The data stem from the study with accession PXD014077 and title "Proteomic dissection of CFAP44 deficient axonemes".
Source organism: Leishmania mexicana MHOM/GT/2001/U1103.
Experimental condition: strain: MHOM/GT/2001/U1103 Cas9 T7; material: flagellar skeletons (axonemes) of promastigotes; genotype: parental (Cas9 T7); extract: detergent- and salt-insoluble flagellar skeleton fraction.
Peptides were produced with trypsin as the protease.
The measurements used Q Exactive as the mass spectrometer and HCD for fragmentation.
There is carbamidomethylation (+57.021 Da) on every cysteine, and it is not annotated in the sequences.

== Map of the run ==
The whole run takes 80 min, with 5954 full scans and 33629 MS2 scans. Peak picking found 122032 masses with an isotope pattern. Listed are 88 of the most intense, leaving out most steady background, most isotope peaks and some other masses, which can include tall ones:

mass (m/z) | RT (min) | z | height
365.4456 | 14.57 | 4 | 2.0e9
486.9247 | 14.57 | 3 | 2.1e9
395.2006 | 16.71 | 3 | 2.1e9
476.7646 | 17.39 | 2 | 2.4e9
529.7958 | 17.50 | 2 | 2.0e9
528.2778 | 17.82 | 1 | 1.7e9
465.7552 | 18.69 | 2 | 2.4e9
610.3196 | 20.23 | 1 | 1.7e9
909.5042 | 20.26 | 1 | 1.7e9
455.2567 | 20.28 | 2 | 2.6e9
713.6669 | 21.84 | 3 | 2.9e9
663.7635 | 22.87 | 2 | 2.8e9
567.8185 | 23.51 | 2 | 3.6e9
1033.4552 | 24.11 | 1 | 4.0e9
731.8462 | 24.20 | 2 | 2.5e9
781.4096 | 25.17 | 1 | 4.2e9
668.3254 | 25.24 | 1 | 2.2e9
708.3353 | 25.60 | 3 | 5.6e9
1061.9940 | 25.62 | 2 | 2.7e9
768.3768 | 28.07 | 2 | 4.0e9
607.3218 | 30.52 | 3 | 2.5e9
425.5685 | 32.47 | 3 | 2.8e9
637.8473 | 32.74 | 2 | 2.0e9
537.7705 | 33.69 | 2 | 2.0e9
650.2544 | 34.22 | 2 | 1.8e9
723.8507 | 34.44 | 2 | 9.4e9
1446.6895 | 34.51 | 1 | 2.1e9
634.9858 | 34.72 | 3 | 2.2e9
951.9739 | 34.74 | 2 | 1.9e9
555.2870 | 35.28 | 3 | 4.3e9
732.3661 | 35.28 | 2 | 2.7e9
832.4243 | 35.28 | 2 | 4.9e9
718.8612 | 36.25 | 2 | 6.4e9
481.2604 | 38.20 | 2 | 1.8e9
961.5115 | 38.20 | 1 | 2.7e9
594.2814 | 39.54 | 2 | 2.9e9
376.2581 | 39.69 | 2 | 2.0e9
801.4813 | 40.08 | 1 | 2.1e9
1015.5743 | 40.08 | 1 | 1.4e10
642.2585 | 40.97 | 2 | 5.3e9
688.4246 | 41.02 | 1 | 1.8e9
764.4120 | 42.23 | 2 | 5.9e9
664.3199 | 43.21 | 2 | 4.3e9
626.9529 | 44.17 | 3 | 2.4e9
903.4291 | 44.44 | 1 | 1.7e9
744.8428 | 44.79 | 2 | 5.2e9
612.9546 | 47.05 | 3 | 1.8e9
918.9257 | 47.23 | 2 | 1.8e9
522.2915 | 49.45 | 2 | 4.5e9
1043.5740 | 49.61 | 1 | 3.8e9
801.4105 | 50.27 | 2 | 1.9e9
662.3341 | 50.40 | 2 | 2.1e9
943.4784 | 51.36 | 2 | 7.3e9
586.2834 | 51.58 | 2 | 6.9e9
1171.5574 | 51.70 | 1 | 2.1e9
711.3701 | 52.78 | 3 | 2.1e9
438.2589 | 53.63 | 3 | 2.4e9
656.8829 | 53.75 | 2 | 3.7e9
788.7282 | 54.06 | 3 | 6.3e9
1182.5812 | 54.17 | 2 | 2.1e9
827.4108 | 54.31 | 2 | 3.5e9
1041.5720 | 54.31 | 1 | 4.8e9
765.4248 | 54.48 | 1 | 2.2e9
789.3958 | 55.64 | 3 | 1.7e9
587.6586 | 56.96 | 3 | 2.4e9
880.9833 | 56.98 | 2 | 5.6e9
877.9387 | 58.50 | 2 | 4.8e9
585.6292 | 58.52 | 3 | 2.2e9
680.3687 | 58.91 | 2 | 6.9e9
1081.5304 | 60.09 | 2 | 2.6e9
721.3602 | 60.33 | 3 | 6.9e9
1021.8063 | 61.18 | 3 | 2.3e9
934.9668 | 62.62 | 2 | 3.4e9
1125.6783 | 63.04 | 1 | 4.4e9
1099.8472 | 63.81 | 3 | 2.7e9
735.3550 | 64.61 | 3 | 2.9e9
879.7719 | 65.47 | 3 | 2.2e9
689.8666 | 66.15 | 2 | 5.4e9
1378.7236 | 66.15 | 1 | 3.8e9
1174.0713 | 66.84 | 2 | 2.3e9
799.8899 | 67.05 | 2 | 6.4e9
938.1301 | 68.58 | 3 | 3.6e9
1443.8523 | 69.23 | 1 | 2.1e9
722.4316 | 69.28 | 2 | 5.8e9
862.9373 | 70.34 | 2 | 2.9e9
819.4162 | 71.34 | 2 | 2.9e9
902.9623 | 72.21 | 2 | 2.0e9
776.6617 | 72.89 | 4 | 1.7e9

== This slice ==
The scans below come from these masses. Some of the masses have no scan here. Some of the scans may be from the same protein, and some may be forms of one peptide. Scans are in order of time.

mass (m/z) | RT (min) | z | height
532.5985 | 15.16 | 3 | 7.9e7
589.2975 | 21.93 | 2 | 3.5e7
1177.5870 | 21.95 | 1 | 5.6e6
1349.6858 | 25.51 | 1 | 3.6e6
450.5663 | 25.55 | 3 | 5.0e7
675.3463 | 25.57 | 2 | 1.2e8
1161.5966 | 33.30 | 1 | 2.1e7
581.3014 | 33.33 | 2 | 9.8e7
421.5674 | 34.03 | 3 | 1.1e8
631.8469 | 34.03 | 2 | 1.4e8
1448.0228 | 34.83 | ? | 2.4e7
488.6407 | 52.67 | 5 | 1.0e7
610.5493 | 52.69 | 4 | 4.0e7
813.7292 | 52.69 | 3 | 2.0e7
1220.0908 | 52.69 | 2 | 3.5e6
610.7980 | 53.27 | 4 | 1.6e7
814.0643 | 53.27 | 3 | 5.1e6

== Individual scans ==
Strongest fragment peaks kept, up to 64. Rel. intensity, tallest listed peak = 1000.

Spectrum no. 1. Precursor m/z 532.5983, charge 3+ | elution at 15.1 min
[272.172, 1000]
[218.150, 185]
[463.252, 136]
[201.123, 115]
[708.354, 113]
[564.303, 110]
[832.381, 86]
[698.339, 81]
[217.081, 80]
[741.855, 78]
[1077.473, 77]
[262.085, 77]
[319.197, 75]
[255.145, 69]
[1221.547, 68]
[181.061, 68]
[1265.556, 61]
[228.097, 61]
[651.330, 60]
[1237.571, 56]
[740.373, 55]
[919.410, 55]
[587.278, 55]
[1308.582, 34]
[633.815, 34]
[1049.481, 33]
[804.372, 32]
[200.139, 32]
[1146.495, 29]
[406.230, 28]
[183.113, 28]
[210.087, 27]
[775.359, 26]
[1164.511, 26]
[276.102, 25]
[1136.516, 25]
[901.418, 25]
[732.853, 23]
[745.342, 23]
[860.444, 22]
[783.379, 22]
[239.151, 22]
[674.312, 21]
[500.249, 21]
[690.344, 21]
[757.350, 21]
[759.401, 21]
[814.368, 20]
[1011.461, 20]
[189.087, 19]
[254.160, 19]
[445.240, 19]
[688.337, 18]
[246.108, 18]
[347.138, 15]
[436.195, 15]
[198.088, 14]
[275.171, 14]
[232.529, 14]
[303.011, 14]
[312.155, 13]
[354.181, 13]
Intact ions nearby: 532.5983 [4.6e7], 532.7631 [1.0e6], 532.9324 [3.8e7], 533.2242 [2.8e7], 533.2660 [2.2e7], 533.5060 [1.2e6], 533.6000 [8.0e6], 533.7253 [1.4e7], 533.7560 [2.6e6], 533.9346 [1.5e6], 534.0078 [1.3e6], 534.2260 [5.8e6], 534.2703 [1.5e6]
Peptide candidates: {"LSEVRDSTGSTGSTAK": "90%"}
Protein: Uncharacterized protein (LMXM_27_1220, E9AZ25)
Labelled peaks: 218.150 y2, 319.197 y3, 406.230 y4, 463.252 y5, 564.303 y6, 651.330 y7, 708.354 y8, 1011.461 y11, 633.815 y13++, 698.339 y14++, 741.855 y15++, 201.123 b2, 200.139 y2-H2O, 445.240 y5-H2O, 690.344 y8-H2O, 732.853 y15-H2O++, 183.113 b2-H2O, 312.155 b3-H2O, 587.278 b12-NH3++, 228.097 STG-H2O internal, 246.108 STG internal, 500.249 EVRD internal

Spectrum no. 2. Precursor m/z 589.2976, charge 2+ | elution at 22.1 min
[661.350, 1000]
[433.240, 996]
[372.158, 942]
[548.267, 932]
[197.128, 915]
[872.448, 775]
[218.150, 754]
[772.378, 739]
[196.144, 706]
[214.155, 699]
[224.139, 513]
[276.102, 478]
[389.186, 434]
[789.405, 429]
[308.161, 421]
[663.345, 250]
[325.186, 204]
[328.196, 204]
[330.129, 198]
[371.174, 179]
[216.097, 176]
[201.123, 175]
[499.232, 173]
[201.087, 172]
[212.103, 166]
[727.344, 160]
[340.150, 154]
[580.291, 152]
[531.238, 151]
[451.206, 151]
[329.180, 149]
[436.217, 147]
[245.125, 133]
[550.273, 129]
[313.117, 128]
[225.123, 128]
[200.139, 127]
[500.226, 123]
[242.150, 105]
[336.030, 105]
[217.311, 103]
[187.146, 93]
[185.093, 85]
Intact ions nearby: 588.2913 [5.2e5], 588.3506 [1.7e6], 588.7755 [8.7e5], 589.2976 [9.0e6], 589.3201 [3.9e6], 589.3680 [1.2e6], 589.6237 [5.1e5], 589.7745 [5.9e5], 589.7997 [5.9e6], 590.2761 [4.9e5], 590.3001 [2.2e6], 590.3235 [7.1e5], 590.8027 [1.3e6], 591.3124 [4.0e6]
Peptide candidates: {"QLM(+15.99)QLDSQAK": "99%"}
Protein: Uncharacterized protein (LMXM_27_1220, E9AZ25)
Labelled peaks: 218.150 y2, 433.240 y4, 548.267 y5, 661.350 y6, 789.405 y7, 242.150 b2, 389.186 b3, 200.139 y2-H2O, 201.123 y2-NH3, 328.196 y3-H2O, 329.180 y3-NH3, 531.238 y5-NH3, 772.378 y7-NH3, 872.448 y8-CH4SO, 224.139 b2-H2O, 225.123 b2-NH3, 325.186 b3-CH4SO, 371.174 b3-H2O, 372.158 b3-NH3, 499.232 b4-H2O, 727.344 b6-H2O, 214.155 a2, 580.291 prec-H2O++, 216.097 SQ internal, 276.102 M(+15.99)Q internal

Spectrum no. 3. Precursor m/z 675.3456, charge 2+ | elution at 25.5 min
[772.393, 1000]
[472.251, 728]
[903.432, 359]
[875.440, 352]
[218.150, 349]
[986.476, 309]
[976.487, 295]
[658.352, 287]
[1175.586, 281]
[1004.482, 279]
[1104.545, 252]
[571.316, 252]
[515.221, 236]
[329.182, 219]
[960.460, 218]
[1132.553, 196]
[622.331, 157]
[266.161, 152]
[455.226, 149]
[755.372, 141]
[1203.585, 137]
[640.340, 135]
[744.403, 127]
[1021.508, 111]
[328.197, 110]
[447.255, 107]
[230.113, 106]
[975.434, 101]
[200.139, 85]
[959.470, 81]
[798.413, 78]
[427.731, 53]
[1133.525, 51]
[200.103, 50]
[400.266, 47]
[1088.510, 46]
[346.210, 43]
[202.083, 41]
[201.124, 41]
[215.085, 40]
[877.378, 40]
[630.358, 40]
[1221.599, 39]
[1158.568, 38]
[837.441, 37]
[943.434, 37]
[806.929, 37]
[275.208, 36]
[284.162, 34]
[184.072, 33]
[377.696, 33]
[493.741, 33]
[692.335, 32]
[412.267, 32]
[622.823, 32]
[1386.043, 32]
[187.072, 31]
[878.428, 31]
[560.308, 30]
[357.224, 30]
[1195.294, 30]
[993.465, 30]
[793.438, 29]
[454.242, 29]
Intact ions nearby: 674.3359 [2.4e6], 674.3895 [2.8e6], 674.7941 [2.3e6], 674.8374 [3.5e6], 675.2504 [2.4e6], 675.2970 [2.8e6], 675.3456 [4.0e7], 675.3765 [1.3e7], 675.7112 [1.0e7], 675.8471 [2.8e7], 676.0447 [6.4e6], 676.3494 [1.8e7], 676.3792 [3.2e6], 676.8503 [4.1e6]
Peptide candidates: {"RSLDVSNMTQAK": "99%"}
Protein: Uncharacterized protein (LMXM_27_1220, E9AZ25)
Labelled peaks: 218.150 y2, 346.210 y3, 447.255 y4, 692.335 y6, 993.465 y9, 357.224 b3, 472.251 b4, 571.316 b5, 658.352 b6, 772.393 b7, 903.432 b8, 1004.482 b9, 1203.585 b11, 200.139 y2-H2O, 201.124 y2-NH3, 328.197 y3-H2O, 329.182 y3-NH3, 454.242 b4-H2O, 455.226 b4-NH3, 640.340 b6-H2O, 755.372 b7-NH3, 377.696 b7-H2O++, 986.476 b9-H2O, 493.741 b9-H2O++, 630.358 a6, 744.403 a7, 875.440 a8, 976.487 a9, 1175.586 a11, 184.072 SN-H2O internal, 200.103 QA internal, 202.083 SN internal, 230.113 TQ internal

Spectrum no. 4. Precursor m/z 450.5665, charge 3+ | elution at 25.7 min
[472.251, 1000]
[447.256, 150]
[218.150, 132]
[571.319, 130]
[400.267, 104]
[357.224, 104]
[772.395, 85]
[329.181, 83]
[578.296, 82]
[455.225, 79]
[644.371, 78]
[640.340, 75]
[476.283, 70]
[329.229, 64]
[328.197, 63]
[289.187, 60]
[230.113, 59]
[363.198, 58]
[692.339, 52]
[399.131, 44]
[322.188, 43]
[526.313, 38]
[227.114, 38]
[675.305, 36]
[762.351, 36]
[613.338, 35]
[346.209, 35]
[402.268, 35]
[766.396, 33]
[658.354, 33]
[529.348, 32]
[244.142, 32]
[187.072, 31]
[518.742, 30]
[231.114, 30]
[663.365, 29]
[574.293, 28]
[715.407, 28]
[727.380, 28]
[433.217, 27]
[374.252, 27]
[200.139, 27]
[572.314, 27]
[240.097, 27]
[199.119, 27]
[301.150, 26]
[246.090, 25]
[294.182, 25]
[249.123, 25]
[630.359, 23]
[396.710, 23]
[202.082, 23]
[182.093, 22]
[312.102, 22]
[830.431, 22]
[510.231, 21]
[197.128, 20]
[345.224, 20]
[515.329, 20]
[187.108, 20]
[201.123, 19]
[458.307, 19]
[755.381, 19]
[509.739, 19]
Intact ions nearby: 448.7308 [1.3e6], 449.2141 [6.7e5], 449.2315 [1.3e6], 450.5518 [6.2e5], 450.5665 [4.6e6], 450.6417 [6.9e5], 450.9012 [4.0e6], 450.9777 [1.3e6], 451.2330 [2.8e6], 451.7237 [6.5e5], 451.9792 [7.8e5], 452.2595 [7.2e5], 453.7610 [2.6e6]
Same neutral mass as scan 3, at another charge and at about the same time. Shared peaks include scan 3's b4, b5, b6, b7, y2, y3, y4 and y6.
Peptide candidates: {"RSLDVSNMTQAK": "99%"}
Protein: Uncharacterized protein (LMXM_27_1220, E9AZ25)
Labelled peaks: 218.150 y2, 346.209 y3, 447.256 y4, 578.296 y5, 692.339 y6, 244.142 b2, 357.224 b3, 472.251 b4, 571.319 b5, 658.354 b6, 772.395 b7, 200.139 y2-H2O, 201.123 y2-NH3, 328.197 y3-H2O, 329.181 y3-NH3, 762.351 y7-NH3, 227.114 b2-NH3, 455.225 b4-NH3, 640.340 b6-H2O, 329.229 a3, 630.359 a6, 187.108 VS internal, 202.082 SN internal, 230.113 TQ internal, 246.090 NM internal, 301.150 VSN internal

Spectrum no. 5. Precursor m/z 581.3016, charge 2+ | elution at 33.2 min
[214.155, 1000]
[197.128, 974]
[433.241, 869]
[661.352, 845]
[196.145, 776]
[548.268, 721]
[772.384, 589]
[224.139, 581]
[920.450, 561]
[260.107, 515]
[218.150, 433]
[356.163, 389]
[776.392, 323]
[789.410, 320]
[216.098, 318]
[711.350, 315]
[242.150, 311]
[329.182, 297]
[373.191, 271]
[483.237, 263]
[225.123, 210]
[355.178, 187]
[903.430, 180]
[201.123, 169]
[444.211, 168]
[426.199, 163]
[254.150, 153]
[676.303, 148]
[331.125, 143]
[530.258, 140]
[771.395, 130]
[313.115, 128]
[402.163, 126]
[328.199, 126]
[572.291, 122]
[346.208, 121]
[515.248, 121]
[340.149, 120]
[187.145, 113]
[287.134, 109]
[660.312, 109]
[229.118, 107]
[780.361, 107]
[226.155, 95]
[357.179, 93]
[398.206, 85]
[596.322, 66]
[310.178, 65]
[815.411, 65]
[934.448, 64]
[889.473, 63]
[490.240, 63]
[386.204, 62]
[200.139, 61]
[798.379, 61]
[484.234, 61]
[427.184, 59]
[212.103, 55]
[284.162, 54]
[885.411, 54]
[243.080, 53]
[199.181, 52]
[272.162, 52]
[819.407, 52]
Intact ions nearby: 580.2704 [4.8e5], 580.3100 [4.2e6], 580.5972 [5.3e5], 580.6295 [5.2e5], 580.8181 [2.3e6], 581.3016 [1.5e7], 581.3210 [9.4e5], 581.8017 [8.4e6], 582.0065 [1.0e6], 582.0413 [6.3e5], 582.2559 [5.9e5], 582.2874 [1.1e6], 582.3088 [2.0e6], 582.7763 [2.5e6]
Against scan 2, this peptide measures about 15.99 Da lighter. The peaks in common include that scan's b2, y2, y4, y5, y6 and y7. Moved by the same mass: that scan's b3 to 373.191.
Peptide candidates: {"QLMQLDSQAK": "99%"}
Protein: Uncharacterized protein (LMXM_27_1220, E9AZ25)
Labelled peaks: 218.150 y2, 346.208 y3, 433.241 y4, 548.268 y5, 661.352 y6, 789.410 y7, 920.450 y8, 242.150 b2, 373.191 b3, 200.139 y2-H2O, 201.123 y2-NH3, 328.199 y3-H2O, 329.182 y3-NH3, 530.258 y5-H2O, 771.395 y7-H2O, 772.384 y7-NH3, 386.204 y7-H2O++, 903.430 y8-NH3, 224.139 b2-H2O, 225.123 b2-NH3, 355.178 b3-H2O, 356.163 b3-NH3, 483.237 b4-H2O, 596.322 b5-H2O, 711.350 b6-H2O, 798.379 b7-H2O, 214.155 a2, 572.291 prec-H2O++, 216.098 SQ internal, 229.118 LD internal, 260.107 MQ internal, 287.134 SQA internal, 313.115 DSQ-H2O internal, 331.125 DSQ internal, 357.179 QLD internal, 402.163 DSQA internal, 444.211 QLDS internal

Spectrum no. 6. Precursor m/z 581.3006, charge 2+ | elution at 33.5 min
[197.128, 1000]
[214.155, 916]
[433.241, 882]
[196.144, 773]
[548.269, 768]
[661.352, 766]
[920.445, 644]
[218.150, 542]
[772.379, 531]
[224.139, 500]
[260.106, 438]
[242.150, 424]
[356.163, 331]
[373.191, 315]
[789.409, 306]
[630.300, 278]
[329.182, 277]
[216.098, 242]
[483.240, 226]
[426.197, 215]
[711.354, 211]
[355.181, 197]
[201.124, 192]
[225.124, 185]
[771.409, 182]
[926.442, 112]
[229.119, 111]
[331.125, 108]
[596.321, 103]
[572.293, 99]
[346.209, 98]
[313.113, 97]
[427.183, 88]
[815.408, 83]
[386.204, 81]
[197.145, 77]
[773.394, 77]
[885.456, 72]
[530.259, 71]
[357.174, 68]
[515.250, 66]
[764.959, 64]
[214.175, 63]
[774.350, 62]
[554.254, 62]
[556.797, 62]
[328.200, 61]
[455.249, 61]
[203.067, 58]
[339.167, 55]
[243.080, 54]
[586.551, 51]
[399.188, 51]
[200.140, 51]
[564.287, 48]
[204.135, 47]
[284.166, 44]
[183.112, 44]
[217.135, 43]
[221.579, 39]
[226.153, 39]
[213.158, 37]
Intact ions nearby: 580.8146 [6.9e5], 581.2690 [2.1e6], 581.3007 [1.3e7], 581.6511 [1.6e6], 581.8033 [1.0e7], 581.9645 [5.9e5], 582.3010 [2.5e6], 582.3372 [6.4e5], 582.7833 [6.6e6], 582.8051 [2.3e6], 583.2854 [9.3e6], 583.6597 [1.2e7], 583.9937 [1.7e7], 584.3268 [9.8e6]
The same precursor as scan 5 and at about the same time. Recurring here: that scan's b3, y2, y3, y4, y5, y6, y7 and y8.
Peptide candidates: {"QLMQLDSQAK": "99%"}
Protein: Uncharacterized protein (LMXM_27_1220, E9AZ25)
Labelled peaks: 218.150 y2, 346.209 y3, 433.241 y4, 548.269 y5, 661.352 y6, 789.409 y7, 920.445 y8, 242.150 b2, 373.191 b3, 200.140 y2-H2O, 201.124 y2-NH3, 328.200 y3-H2O, 329.182 y3-NH3, 530.259 y5-H2O, 772.379 y7-NH3, 386.204 y7-H2O++, 224.139 b2-H2O, 225.124 b2-NH3, 355.181 b3-H2O, 356.163 b3-NH3, 483.240 b4-H2O, 596.321 b5-H2O, 711.354 b6-H2O, 926.442 b8-H2O, 214.155 a2, 572.293 prec-H2O++, 203.067 DS internal, 216.098 SQ internal, 229.119 LD internal, 260.106 MQ internal, 313.113 DSQ-H2O internal, 331.125 DSQ internal

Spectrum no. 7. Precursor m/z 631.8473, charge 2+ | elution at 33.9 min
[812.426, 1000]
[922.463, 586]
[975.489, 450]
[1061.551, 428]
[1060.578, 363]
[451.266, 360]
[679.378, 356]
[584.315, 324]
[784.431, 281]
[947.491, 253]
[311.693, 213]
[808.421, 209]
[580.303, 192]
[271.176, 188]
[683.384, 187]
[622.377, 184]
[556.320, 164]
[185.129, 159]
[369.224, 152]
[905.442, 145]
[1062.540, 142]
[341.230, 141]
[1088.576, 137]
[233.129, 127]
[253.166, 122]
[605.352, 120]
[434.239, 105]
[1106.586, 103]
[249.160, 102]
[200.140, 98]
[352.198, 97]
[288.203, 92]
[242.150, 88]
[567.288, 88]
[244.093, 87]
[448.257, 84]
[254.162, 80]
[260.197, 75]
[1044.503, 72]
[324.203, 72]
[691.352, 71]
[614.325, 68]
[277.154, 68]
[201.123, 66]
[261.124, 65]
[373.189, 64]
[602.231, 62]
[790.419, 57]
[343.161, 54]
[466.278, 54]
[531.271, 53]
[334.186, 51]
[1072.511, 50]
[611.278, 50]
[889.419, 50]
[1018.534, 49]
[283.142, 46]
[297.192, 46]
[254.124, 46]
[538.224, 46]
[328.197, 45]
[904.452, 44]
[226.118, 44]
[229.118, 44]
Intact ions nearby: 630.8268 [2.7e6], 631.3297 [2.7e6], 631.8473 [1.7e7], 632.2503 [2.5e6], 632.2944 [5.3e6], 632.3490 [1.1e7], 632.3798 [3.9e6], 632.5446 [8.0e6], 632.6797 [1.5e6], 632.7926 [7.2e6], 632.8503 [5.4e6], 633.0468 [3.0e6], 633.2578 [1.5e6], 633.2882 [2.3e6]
Peptide candidates: {"ALRNEVEYLR": "99%"}
Protein: Uncharacterized protein (LMXM_27_1220, E9AZ25)
Labelled peaks: 288.203 y2, 451.266 y3, 580.303 y4, 679.378 y5, 808.421 y6, 922.463 y7, 185.129 b2, 341.230 b3, 584.315 b5, 683.384 b6, 812.426 b7, 975.489 b8, 1088.576 b9, 271.176 y2-NH3, 434.239 y3-NH3, 904.452 y7-H2O, 905.442 y7-NH3, 531.271 y8-NH3++, 324.203 b3-NH3, 567.288 b5-NH3, 556.320 a5, 784.431 a7, 947.491 a8, 1060.578 a9, 201.123 EV-CO internal, 229.118 EV internal, 244.093 NE internal, 249.160 YL-CO internal, 277.154 YL internal, 343.161 NEV internal

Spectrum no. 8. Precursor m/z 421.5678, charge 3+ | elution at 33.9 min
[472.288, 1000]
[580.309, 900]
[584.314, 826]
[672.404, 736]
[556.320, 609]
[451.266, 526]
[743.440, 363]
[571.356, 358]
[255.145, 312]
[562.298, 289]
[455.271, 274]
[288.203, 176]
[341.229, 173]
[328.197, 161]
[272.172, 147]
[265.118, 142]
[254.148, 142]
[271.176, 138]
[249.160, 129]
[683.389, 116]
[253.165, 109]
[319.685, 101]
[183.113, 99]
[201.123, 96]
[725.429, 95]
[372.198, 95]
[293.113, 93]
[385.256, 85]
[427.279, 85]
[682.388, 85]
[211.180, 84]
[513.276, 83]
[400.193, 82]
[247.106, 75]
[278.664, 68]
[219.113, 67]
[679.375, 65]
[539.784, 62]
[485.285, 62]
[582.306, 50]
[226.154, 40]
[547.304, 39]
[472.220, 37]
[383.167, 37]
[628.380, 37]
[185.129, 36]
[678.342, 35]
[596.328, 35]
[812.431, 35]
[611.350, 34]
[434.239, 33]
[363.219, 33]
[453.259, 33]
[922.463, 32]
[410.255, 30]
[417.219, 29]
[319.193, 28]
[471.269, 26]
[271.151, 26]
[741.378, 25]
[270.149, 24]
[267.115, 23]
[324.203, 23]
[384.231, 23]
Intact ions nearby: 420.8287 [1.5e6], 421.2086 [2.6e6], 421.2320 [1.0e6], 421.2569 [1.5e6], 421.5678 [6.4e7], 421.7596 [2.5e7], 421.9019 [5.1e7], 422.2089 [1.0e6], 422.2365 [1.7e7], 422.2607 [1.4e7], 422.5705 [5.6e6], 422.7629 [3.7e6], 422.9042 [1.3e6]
Same neutral mass as scan 7, at another charge and at about the same time. Shared peaks include that scan's b5, b6, b7, y2, y3, y4, y5 and y7.
Peptide candidates: {"ALRNEVEYLR": "99%"}
Protein: Uncharacterized protein (LMXM_27_1220, E9AZ25)
Labelled peaks: 288.203 y2, 451.266 y3, 580.309 y4, 679.375 y5, 922.463 y7, 539.784 y8++, 596.328 y9++, 185.129 b2, 341.229 b3, 455.271 b4, 584.314 b5, 683.389 b6, 812.431 b7, 271.176 y2-NH3, 434.239 y3-NH3, 562.298 y4-H2O, 324.203 b3-NH3, 427.279 a4, 556.320 a5, 400.193 RNE internal, 513.276 LRNE internal
Probable second peptide in the scan: VATVSLPR, 2+, precursor 421.76. Ions: 272.172 y2, 385.256 y3, 472.288 y4, 571.356 y5, 672.404 y6, 743.440 y7

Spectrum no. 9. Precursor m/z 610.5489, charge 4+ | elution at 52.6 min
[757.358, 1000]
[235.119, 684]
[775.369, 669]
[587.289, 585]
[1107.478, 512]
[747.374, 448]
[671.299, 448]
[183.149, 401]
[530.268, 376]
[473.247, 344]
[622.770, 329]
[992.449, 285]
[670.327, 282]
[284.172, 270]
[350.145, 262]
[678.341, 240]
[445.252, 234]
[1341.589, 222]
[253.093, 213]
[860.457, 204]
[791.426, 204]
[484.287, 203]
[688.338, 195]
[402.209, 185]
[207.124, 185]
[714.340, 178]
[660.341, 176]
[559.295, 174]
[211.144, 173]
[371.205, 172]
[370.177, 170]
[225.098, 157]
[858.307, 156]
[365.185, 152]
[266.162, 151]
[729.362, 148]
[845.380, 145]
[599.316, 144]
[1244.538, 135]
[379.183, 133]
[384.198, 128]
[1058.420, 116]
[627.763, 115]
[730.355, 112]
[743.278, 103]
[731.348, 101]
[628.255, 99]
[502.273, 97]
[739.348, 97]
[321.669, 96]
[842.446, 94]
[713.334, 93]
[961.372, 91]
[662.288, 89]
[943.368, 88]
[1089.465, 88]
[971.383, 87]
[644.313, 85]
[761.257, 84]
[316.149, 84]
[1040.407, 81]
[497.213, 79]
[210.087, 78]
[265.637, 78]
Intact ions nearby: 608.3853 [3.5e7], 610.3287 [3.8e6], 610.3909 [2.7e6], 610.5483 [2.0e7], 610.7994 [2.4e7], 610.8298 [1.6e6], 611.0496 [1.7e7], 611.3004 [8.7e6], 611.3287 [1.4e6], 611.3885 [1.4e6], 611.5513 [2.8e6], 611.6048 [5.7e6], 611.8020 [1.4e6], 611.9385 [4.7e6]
Peptide candidates: {"RSGTAGGTSIPLPHDFMDDLSHK": "99%"}
Protein: Uncharacterized protein (LMXM_27_1220, E9AZ25)
Labelled peaks: 284.172 y2, 371.205 y3, 484.287 y4, 599.316 y5, 714.340 y6, 845.380 y7, 992.449 y8, 1107.478 y9, 1244.538 y10, 622.770 y10++, 1341.589 y11, 671.299 y11++, 402.209 b4, 473.247 b5, 530.268 b6, 265.637 b6++, 587.289 b7, 688.338 b8, 775.369 b9, 266.162 y2-H2O, 1089.465 y9-H2O, 662.288 y11-H2O++, 384.198 b4-H2O, 670.327 b8-H2O, 757.358 b9-H2O, 379.183 b9-H2O++, 445.252 a5, 502.273 a6, 559.295 a7, 660.341 a8, 747.374 a9, 183.149 IP-CO internal, 207.124 PH-CO internal, 211.144 IP internal, 225.098 SH internal, 235.119 PH internal, 253.093 HD internal, 316.149 DLS internal, 350.145 PHD internal, 497.213 PHDF internal, 628.255 PHDFM internal, 743.278 PHDFMD internal

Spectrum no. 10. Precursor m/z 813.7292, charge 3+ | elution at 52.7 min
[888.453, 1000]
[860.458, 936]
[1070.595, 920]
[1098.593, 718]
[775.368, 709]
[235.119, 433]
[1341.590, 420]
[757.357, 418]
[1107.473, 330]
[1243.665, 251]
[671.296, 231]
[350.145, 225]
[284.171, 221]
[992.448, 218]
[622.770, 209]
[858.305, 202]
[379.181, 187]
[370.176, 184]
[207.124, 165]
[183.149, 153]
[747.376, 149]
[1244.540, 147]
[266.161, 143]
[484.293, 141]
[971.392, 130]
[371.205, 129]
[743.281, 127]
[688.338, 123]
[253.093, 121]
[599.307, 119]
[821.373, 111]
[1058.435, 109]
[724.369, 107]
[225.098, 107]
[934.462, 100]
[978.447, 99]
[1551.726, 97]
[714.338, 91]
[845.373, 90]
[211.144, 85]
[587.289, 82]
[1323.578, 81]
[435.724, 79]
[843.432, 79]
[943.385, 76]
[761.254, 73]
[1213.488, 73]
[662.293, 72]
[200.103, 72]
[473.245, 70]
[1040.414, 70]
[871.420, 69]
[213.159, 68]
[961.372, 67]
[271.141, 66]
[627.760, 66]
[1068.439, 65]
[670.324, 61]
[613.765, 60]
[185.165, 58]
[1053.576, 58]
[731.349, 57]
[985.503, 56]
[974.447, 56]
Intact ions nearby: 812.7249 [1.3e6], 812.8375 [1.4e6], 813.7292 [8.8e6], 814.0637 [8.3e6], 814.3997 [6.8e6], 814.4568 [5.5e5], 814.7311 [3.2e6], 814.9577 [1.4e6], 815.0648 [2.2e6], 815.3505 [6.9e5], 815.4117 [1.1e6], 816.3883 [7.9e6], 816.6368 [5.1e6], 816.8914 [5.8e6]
Same neutral mass as scan 9, in a different charge state and at about the same time. Shared peaks include scan 9's y6, y7, y8, y9, y10, y10++, y11 and y11++.
Peptide candidates: {"RSGTAGGTSIPLPHDFMDDLSHK": "99%"}
Protein: Uncharacterized protein (LMXM_27_1220, E9AZ25)
Labelled peaks: 284.171 y2, 371.205 y3, 484.293 y4, 599.307 y5, 714.338 y6, 845.373 y7, 992.448 y8, 1107.473 y9, 1244.540 y10, 622.770 y10++, 1341.590 y11, 671.296 y11++, 1551.726 y13, 473.245 b5, 587.289 b7, 688.338 b8, 775.368 b9, 888.453 b10, 985.503 b11, 1098.593 b12, 724.369 b15++, 978.447 b19++, 266.161 y2-H2O, 974.447 y8-H2O, 613.765 y10-H2O++, 1323.578 y11-H2O, 662.293 y11-H2O++, 670.324 b8-H2O, 757.357 b9-H2O, 379.181 b9-H2O++, 871.420 b10-NH3, 435.724 b10-H2O++, 747.376 a9, 860.458 a10, 1070.595 a12, 183.149 IP-CO internal, 207.124 PH-CO internal, 211.144 IP internal, 225.098 SH internal, 235.119 PH internal, 253.093 HD internal, 350.145 PHD internal, 743.281 PHDFMD internal

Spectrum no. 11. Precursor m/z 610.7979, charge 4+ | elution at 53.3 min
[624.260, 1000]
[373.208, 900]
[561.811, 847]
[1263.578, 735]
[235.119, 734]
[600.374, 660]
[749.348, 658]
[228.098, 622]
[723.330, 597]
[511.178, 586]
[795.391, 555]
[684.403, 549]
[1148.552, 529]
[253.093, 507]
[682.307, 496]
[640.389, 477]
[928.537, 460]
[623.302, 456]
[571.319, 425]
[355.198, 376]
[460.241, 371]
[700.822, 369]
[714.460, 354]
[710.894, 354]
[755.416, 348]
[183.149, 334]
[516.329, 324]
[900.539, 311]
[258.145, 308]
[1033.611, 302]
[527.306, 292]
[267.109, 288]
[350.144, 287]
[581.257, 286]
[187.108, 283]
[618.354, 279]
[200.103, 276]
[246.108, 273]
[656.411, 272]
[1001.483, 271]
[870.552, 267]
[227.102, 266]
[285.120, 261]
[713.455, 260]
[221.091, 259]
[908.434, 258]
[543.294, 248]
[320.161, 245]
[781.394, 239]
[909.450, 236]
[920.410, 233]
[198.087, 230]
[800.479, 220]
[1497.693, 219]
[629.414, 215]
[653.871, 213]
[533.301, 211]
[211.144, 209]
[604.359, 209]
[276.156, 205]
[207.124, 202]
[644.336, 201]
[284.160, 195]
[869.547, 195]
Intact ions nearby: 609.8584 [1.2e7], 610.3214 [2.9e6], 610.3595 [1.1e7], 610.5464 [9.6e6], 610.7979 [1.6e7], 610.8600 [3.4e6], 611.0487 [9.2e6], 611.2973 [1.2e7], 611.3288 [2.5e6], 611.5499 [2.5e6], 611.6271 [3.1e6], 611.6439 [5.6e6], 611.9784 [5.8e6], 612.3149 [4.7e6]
Peptide candidates: {"SGTAGGTSIPLPHDFMDDLSHKR as its M+1 isotope": "90%"}
Protein: Uncharacterized protein (LMXM_27_1220, E9AZ25)
Labelled peaks: 527.306 y4, 640.389 y5, 755.416 y6, 1001.483 y8, 1148.552 y9, 1263.578 y10, 700.822 y11++, 1497.693 y12, 749.348 y12++, 246.108 b3, 228.098 b3-H2O, 350.144 PHD internal

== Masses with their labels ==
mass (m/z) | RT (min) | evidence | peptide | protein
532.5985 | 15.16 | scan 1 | LSEVRDSTGSTGSTAK | Uncharacterized protein (E9AZ25)
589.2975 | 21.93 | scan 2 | QLM(+15.99)QLDSQAK | Uncharacterized protein (E9AZ25)
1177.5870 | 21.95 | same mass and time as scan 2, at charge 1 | QLM(+15.99)QLDSQAK | Uncharacterized protein (E9AZ25)
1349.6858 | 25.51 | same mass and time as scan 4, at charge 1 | RSLDVSNMTQAK | Uncharacterized protein (E9AZ25)
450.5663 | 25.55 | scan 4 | RSLDVSNMTQAK | Uncharacterized protein (E9AZ25)
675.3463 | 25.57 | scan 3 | RSLDVSNMTQAK | Uncharacterized protein (E9AZ25)
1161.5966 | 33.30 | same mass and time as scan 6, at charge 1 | QLMQLDSQAK | Uncharacterized protein (E9AZ25)
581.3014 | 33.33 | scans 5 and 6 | QLMQLDSQAK | Uncharacterized protein (E9AZ25)
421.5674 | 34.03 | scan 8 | ALRNEVEYLR | Uncharacterized protein (E9AZ25)
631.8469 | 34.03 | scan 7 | ALRNEVEYLR | Uncharacterized protein (E9AZ25)
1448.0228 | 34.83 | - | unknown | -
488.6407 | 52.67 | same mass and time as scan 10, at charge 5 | RSGTAGGTSIPLPHDFMDDLSHK | Uncharacterized protein (E9AZ25)
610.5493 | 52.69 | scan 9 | RSGTAGGTSIPLPHDFMDDLSHK | Uncharacterized protein (E9AZ25)
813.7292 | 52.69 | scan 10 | RSGTAGGTSIPLPHDFMDDLSHK | Uncharacterized protein (E9AZ25)
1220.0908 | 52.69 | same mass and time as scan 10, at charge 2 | RSGTAGGTSIPLPHDFMDDLSHK | Uncharacterized protein (E9AZ25)
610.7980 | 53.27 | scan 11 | SGTAGGTSIPLPHDFMDDLSHKR as its M+1 isotope | Uncharacterized protein (E9AZ25)
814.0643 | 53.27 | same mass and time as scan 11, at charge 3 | SGTAGGTSIPLPHDFMDDLSHKR as its M+1 isotope | Uncharacterized protein (E9AZ25)

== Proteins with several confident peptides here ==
- Scans 1, 2, 3, 4, 5, 6, 7, 8, 9, 10 and 11: 6 peptides of Uncharacterized protein (LMXM_27_1220, E9AZ25). These scans cover residues 12-31, 35-62 and 74-97 of its 416 residues.